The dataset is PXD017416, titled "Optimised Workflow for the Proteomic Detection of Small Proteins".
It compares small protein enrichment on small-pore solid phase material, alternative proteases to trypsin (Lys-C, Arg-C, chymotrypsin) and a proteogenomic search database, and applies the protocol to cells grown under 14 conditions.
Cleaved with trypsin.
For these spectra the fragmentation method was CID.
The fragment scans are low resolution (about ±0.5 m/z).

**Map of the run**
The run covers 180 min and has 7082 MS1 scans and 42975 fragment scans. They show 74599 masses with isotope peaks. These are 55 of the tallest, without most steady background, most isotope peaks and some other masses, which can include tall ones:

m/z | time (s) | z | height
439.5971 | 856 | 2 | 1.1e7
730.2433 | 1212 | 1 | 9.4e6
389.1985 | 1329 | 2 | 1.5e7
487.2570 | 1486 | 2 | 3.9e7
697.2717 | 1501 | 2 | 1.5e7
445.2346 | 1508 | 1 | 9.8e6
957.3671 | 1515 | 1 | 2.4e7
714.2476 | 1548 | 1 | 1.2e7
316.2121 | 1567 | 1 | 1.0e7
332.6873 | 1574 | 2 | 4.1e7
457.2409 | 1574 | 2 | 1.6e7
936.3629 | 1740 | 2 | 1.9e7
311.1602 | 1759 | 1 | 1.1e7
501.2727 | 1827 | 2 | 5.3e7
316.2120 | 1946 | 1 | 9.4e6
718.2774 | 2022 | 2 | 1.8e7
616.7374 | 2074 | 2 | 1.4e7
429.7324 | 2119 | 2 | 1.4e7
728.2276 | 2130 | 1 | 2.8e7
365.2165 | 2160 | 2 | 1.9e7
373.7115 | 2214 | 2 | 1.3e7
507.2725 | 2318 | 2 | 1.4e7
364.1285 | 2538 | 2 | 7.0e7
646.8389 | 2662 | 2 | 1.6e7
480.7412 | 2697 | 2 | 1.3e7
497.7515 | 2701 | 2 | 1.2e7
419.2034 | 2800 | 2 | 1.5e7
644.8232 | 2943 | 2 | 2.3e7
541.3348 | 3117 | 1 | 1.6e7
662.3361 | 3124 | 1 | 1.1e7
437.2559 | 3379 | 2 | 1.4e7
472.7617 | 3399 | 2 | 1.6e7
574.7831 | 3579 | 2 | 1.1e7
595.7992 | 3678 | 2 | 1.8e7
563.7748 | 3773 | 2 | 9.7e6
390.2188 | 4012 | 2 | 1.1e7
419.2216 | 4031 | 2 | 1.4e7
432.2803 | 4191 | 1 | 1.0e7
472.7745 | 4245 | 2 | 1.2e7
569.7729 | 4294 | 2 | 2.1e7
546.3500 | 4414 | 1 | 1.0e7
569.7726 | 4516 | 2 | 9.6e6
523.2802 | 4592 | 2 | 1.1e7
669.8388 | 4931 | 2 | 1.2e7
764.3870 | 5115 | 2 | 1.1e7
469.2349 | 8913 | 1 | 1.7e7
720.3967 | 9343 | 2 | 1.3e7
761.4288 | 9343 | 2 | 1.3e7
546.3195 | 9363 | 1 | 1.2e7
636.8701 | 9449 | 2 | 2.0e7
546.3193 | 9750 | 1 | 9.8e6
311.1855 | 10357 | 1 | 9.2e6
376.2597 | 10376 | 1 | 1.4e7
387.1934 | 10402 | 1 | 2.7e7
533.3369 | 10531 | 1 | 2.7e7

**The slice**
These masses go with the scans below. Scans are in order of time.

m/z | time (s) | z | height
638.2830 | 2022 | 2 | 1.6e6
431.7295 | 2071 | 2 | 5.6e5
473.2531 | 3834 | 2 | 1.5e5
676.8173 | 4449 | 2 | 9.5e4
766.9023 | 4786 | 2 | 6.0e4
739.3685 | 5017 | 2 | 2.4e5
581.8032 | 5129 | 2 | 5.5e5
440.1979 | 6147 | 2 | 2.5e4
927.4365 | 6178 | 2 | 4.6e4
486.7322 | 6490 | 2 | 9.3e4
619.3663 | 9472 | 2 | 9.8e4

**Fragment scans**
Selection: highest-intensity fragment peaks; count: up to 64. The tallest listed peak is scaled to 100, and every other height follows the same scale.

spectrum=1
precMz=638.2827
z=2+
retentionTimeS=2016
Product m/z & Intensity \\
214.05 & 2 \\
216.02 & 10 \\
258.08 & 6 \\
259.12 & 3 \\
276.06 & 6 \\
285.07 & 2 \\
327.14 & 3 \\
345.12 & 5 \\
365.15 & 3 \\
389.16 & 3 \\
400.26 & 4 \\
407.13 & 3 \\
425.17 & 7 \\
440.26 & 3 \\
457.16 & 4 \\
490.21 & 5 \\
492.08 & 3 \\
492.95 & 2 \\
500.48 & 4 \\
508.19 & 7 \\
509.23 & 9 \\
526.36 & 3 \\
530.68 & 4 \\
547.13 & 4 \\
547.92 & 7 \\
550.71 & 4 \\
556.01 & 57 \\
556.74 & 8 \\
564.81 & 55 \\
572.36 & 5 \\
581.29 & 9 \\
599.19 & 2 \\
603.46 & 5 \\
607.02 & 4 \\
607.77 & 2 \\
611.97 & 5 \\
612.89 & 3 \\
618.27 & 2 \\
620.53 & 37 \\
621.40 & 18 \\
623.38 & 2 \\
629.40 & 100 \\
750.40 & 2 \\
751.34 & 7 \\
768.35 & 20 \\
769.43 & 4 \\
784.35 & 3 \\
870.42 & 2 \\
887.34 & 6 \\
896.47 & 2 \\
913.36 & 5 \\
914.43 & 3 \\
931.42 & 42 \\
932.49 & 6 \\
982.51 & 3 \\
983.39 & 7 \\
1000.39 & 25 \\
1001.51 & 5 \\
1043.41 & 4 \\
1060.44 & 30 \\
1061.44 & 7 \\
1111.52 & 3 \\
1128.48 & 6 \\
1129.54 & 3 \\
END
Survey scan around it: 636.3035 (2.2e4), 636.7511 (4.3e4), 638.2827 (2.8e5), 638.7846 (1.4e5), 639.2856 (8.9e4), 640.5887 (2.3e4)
Matched peaks: y2 +QE at 276.06, y3 +I at 389.16, y4 +H at 526.36, y6 +QN at 768.35, y7 +Y at 931.42, y8 +E at 1060.44, y8++ at 530.68, y9++ +T at 581.29, b2 +NT at 216.02, b3 +E at 345.12, b7 at 887.34, b8 +I at 1000.39, b9 +Q at 1128.48, b9++ at 564.81, y2-H2O at 258.08, y4-NH3 at 509.23, y6-NH3 at 751.34, y7-H2O at 913.36, y8-NH3 at 1043.41, b3-H2O at 327.14, b4-H2O at 490.21, b5-H2O at 618.27, b8-H2O at 982.51, b8-NH3 at 983.39, b9-NH3 at 1111.52, precursor-H2O++ at 629.40, y6 M+1 at 769.43, y7 M+1 at 932.49, b8 M+1 at 1001.51, y8 M+1 at 1061.44, b9 M+1 at 1129.54
First choice: NTEYQNHIQE 99%

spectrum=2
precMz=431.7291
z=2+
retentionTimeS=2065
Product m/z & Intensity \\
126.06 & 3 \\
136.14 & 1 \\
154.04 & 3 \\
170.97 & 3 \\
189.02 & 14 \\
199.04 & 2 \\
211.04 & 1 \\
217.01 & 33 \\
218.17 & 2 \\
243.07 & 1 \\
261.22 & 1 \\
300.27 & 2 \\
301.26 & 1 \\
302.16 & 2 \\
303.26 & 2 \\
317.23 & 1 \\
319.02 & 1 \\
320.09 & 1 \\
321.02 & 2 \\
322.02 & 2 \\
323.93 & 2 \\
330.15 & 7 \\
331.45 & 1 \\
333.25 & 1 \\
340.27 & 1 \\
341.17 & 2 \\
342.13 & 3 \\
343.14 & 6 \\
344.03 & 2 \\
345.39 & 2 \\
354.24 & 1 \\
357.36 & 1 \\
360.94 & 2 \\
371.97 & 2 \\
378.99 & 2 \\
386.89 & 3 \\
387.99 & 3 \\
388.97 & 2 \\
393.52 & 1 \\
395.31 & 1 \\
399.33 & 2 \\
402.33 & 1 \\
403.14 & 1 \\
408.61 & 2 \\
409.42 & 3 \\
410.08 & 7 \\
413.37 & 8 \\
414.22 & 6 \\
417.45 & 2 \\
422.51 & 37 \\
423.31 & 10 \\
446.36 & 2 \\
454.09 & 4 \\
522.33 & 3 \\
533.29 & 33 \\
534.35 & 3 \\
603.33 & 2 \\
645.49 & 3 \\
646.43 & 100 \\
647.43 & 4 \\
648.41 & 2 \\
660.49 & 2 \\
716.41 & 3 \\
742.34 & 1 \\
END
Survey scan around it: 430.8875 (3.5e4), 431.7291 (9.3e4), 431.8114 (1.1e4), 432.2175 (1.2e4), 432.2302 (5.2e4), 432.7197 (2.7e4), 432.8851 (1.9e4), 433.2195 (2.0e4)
Matched peaks: y2 +AK at 218.17, y4 +EV at 446.36, y5 +S at 533.29, y6 +I at 646.43, b2 +SE at 217.01, b3 +I at 330.15, b7 at 716.41, b4-H2O at 399.33, a2 at 189.02, precursor-H2O++ at 422.51, y5 M+1 at 534.35, y6 M+1 at 647.43
First choice: SEISEVAK 99%

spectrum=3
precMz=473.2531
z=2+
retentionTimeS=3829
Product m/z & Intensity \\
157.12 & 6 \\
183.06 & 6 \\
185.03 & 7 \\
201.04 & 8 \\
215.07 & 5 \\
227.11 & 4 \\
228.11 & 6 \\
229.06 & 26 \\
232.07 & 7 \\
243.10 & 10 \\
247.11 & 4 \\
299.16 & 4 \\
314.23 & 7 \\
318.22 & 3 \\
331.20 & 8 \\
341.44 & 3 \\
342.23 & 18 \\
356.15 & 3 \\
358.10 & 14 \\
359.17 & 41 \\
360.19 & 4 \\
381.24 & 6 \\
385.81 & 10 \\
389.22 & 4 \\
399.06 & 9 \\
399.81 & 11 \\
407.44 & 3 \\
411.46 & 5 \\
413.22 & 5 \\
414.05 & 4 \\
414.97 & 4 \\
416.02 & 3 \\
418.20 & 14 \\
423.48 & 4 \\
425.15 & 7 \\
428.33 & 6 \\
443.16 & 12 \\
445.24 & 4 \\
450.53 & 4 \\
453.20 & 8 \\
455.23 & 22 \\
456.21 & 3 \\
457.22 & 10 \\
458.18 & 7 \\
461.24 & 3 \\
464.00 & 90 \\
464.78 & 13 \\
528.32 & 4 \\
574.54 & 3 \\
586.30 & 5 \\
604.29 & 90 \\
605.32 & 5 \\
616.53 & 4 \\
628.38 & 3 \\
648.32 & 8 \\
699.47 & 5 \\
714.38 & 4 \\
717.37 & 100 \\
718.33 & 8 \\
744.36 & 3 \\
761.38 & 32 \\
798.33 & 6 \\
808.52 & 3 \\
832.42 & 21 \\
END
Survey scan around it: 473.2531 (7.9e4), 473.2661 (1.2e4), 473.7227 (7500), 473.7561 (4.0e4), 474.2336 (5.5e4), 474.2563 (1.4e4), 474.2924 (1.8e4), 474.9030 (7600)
Matched peaks: y2 +GR at 232.07, y3 +V at 331.20, y4 +S at 418.20, y6 +EG at 604.29, y7 +I at 717.37, y7++ at 359.17, y8 +N(+0.98) at 832.42, b2 +IN(+0.98) at 229.06, b3 +I at 342.23, b5 +EG at 528.32, b7 +SV at 714.38, y1-H2O at 157.12, y2-NH3 at 215.07, y5-H2O at 457.22, y6-H2O at 586.30, b4-H2O at 453.20, precursor-H2O++ at 464.00, y6 M+1 at 605.32, y7 M+1 at 718.33
First choice: IN(+0.98)IEGSVGR 98%

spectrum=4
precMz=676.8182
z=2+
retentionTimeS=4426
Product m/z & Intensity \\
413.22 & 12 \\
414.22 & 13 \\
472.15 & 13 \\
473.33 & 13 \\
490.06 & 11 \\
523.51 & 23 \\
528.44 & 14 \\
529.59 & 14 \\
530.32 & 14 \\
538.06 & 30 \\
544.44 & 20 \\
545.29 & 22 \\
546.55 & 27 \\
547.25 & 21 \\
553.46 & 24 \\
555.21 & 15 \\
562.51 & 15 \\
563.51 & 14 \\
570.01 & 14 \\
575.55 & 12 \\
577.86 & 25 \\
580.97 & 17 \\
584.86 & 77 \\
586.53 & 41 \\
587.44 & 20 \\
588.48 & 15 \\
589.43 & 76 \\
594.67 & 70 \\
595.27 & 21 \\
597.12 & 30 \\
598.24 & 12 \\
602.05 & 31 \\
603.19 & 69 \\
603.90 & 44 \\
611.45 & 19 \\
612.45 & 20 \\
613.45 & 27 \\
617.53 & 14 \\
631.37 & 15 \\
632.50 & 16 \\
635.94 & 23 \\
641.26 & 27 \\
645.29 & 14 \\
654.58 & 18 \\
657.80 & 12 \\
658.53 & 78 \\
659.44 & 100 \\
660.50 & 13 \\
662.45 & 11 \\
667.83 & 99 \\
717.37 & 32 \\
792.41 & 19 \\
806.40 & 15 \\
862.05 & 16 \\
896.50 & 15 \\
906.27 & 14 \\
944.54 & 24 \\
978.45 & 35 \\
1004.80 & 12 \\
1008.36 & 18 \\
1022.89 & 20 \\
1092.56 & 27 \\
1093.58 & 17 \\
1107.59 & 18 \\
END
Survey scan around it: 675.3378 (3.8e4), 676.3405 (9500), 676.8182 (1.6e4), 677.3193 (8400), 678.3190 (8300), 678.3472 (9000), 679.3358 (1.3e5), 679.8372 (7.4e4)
Matched peaks: y6 at 717.37, y8 +NI at 944.54, y9 +Y at 1107.59, y10++ +N at 611.45, b6 at 792.41, b8 +GE at 978.45, b9 +N at 1092.56, precursor-H2O++ at 667.83, b9 M+1 at 1093.58
First choice: MNYNIRGENIE 99%

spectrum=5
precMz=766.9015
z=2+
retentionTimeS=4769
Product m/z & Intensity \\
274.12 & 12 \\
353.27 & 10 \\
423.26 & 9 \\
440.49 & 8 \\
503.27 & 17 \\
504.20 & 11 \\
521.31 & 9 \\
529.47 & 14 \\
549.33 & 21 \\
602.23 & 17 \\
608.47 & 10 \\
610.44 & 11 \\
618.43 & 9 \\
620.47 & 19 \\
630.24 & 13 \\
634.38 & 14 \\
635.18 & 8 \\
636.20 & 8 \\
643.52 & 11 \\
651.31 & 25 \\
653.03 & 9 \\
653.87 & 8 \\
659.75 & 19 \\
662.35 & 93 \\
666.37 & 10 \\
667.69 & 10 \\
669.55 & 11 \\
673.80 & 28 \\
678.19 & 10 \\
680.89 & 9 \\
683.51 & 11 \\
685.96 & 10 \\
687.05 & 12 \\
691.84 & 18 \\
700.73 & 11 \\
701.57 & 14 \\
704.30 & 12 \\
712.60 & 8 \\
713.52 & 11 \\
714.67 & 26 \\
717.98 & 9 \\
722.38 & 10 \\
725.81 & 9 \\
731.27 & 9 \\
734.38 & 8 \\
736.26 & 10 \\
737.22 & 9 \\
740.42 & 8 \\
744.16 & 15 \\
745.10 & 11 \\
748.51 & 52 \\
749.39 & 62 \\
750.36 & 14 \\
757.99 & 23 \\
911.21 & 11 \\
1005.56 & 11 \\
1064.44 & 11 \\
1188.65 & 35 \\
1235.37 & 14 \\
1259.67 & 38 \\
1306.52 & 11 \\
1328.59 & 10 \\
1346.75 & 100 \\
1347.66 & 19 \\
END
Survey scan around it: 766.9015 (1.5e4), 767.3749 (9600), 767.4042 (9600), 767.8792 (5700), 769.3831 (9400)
Matched peaks: y3 +SPA at 274.12, y12++ at 618.43, y13 +A at 1306.52, b11 at 1188.65, b12 +A at 1259.67, b13 +S at 1346.75, precursor-H2O++ at 757.99, b13 M+1 at 1347.66
First choice: IIAYNKDGEAIASPA 99%

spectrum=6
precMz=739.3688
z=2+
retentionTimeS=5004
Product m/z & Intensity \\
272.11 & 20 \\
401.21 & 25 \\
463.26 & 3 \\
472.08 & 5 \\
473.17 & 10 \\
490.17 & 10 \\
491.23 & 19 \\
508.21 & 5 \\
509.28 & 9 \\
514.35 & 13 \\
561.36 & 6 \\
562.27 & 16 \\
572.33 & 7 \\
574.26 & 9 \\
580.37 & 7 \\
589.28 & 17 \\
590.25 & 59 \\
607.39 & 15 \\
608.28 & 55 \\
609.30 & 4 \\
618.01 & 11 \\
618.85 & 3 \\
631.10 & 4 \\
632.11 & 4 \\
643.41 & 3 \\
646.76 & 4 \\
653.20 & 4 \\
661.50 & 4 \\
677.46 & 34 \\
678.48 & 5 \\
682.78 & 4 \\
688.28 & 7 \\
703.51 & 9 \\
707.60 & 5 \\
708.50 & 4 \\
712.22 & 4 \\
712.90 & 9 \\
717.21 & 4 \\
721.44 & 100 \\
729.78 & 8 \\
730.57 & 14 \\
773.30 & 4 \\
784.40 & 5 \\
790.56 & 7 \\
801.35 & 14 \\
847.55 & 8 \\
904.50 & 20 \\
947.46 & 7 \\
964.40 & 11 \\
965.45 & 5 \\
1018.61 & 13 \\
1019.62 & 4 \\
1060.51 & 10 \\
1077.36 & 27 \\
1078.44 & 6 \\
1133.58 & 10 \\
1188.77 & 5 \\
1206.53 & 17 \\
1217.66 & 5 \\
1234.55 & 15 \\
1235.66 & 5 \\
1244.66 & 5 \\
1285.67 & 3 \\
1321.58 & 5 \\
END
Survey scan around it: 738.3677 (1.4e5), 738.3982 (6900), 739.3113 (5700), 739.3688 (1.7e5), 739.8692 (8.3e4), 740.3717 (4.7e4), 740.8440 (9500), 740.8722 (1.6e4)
Matched peaks: y2 +PR at 272.11, y3 +E at 401.21, y4 +I at 514.35, y5 +Y at 677.46, y6 +L at 790.56, y7 +G at 847.55, y8 +G at 904.50, y9 +N at 1018.61, y10 +D at 1133.58, y11 +T at 1234.55, y11++ at 618.01, y12 +S at 1321.58, y12++ at 661.50, b6 at 574.26, b8 +GG at 688.28, b9 +L at 801.35, b10 +Y at 964.40, b11 +I at 1077.36, b12 +E at 1206.53, y11-NH3 at 1217.66, b9-NH3 at 784.40, b10-NH3 at 947.46, b11-NH3 at 1060.51, b13-H2O at 1285.67, precursor-H2O++ at 730.57, y5 M+1 at 678.48, b10 M+1 at 965.45, y9 M+1 at 1019.62, b11 M+1 at 1078.44, y11 M+1 at 1235.66
First choice: GVSTDNGGLYIEPR 99%

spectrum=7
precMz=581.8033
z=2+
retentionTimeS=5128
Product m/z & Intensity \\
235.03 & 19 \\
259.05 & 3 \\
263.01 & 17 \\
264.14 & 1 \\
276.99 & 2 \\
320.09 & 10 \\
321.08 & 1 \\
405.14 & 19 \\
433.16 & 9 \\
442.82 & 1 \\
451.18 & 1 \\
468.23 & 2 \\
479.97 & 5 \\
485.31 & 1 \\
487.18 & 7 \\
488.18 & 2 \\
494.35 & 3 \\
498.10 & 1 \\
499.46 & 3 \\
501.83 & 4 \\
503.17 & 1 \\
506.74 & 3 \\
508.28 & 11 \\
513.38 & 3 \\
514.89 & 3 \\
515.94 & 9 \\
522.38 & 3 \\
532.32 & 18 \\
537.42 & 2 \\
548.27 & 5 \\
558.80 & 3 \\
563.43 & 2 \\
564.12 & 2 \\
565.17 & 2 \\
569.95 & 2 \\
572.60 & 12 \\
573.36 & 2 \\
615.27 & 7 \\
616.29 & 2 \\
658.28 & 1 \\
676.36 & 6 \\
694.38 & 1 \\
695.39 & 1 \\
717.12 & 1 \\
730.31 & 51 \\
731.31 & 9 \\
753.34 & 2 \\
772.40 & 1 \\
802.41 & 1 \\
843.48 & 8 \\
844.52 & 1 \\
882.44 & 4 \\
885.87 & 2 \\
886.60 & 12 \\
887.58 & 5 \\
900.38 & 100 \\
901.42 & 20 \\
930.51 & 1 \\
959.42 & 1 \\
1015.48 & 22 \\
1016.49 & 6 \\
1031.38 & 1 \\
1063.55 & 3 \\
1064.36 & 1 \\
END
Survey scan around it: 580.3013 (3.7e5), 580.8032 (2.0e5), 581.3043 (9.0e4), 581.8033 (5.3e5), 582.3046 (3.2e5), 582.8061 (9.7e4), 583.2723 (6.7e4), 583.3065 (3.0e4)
Matched peaks: y4 at 487.18, y5 +K at 615.27, y6 +D at 730.31, y7 +I at 843.48, y8 +G at 900.38, y9 +Y at 1063.55, y9++ at 532.32, b2 +VY at 263.01, b3 +G at 320.09, b4 +I at 433.16, b5 +D at 548.27, b6 +K at 676.36, b8 +PL at 886.60, b9 +E at 1015.48, b9++ at 508.28, y2-H2O at 259.05, y8-H2O at 882.44, a2 at 235.03, a4 at 405.14, precursor-H2O++ at 572.60, y4 M+1 at 488.18, y5 M+1 at 616.29, y6 M+1 at 731.31, y7 M+1 at 844.52, b8 M+1 at 887.58, y8 M+1 at 901.42, b9 M+1 at 1016.49, y9 M+1 at 1064.36
First choice: VYGIDKPLEE 99%

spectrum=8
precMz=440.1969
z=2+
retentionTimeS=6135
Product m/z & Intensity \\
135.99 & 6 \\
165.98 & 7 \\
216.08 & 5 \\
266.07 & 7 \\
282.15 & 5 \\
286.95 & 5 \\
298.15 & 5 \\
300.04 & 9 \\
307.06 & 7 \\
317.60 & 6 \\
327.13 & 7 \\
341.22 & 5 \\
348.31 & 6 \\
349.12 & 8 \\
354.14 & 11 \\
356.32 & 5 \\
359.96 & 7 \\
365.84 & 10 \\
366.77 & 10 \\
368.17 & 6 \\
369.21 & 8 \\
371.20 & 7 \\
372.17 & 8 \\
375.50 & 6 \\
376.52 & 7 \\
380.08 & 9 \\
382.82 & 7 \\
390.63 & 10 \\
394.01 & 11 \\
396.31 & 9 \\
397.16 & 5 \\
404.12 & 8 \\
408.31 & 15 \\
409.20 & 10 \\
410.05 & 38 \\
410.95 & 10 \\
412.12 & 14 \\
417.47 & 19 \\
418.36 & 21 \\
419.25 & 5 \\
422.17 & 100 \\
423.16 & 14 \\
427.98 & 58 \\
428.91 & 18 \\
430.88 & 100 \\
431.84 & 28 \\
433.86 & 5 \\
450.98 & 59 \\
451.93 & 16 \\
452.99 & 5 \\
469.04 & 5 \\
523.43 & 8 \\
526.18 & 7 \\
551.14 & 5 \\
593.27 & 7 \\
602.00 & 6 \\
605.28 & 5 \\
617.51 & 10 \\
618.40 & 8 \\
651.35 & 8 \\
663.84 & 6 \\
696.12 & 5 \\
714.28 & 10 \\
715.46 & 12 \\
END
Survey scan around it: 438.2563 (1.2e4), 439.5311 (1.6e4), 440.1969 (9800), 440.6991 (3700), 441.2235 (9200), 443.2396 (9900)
Matched peaks: nothing assigned
First choice: unidentified

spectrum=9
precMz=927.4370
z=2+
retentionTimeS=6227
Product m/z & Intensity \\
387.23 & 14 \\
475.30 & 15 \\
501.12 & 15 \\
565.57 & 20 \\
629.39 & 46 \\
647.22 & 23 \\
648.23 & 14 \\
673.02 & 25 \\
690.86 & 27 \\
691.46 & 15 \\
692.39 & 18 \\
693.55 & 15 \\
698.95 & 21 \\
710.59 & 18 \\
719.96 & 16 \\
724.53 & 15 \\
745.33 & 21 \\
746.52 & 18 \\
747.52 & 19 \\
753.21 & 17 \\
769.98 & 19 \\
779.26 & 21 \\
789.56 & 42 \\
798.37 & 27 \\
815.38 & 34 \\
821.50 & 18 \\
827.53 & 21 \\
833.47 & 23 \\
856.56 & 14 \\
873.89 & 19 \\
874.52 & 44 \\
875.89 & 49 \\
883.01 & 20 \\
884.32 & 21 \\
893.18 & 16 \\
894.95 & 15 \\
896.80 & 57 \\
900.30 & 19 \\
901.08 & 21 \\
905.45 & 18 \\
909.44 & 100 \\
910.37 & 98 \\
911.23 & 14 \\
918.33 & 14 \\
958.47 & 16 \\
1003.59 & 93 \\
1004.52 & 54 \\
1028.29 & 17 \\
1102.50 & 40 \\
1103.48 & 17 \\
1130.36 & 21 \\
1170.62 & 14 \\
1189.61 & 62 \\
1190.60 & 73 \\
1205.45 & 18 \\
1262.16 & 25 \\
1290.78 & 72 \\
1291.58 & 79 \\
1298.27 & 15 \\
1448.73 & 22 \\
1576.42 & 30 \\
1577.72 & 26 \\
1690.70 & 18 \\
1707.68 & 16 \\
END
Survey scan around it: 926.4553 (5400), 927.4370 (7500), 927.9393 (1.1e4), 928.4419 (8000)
Matched peaks: y6 at 745.33, y7 +E at 874.52, y8 +E at 1003.59, y9 +V at 1102.50, y10 +S at 1189.61, y11 +T at 1290.78, y13 +SA at 1448.73, y14 +E at 1577.72, y14++ at 789.56, b15 at 1707.68, b4-H2O at 475.30, b6-H2O at 647.22, b8-H2O at 833.47, b15-NH3 at 1690.70, precursor-H2O++ at 918.33, y8 M+1 at 1004.52, y9 M+1 at 1103.48
First choice: EFESATSVEEQDEILK 99%

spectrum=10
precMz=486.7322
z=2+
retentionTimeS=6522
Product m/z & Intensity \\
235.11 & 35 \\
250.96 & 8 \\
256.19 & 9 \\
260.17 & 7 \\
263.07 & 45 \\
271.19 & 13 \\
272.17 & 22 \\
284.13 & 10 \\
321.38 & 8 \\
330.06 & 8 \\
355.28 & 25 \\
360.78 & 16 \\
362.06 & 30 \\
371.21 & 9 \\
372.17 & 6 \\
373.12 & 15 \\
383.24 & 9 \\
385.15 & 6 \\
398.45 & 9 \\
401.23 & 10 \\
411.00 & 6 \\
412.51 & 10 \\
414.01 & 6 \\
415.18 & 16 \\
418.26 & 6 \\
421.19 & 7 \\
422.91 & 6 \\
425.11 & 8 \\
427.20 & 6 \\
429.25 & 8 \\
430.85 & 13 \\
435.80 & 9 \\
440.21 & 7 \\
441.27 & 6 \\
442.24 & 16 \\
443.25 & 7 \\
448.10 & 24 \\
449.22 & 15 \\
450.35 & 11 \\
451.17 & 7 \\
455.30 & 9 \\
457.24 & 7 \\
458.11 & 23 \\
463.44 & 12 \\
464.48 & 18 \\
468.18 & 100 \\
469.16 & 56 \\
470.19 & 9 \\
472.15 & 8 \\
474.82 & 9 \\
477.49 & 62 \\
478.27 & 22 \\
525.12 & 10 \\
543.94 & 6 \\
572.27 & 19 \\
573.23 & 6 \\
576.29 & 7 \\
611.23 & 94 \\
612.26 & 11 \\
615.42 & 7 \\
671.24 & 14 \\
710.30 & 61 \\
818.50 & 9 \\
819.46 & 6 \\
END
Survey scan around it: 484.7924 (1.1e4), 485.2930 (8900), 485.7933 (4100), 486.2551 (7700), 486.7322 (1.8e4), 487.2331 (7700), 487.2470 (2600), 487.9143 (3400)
Matched peaks: y3 +SWR at 448.10, y4 +Y at 611.23, y5 +V at 710.30, y6++ +F at 429.25, b2 +DF at 263.07, b3 +V at 362.06, b4 +Y at 525.12, a2 at 235.11, precursor-H2O++ at 477.49
First choice: DFVYSWR 95%

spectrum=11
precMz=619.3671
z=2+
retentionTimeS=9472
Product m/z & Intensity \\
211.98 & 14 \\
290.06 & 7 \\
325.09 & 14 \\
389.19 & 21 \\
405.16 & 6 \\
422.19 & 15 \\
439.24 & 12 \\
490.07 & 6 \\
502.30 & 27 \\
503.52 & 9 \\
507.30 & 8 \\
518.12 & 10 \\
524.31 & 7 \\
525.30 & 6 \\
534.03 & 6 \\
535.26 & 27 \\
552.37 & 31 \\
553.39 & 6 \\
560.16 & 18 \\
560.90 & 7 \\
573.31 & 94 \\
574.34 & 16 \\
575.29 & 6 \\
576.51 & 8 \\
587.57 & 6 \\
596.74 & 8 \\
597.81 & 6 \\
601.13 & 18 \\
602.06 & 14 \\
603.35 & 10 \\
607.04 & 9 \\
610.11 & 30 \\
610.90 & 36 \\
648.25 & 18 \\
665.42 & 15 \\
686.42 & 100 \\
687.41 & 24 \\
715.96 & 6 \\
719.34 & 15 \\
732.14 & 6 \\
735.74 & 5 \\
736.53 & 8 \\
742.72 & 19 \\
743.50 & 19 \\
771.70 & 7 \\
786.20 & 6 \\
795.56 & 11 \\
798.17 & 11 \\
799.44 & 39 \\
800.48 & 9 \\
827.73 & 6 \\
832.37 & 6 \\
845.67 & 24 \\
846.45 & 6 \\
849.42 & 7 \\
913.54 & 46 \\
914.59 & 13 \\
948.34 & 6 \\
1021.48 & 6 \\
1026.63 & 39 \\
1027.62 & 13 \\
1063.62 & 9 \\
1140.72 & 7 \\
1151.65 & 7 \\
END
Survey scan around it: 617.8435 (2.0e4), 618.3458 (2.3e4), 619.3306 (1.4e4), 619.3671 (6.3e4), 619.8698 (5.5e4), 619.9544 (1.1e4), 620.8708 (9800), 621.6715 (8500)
Matched peaks: y2 +DR at 290.06, y3 +V at 389.19, y4 +L at 502.30, y5 +A at 573.31, y6 +I at 686.42, y7 +L at 799.44, y8 +N at 913.54, y9 +L at 1026.63, y10 +N at 1140.72, b2 +PN at 211.98, b3 +L at 325.09, b4 +N at 439.24, b5 +L at 552.37, b6 +I at 665.42, b7 +A at 736.53, b8 +L at 849.42, b10 +VD at 1063.62, b4-NH3 at 422.19, b5-NH3 at 535.26, b7-NH3 at 719.34, a5 at 524.31, b5 M+1 at 553.39, y5 M+1 at 574.34, y6 M+1 at 687.41, y7 M+1 at 800.48, y8 M+1 at 914.59, y9 M+1 at 1027.62
First choice: PNLNLIALVDR 99%

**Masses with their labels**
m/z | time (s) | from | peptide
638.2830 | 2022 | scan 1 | NTEYQNHIQE
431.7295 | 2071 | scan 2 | SEISEVAK
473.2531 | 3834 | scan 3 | IN(+0.98)IEGSVGR
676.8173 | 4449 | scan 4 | MNYNIRGENIE
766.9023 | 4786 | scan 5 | IIAYNKDGEAIASPA
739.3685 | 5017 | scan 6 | GVSTDNGGLYIEPR
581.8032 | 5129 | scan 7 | VYGIDKPLEE
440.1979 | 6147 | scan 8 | unknown
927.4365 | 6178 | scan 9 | EFESATSVEEQDEILK
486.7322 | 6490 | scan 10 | DFVYSWR
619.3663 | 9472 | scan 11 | PNLNLIALVDR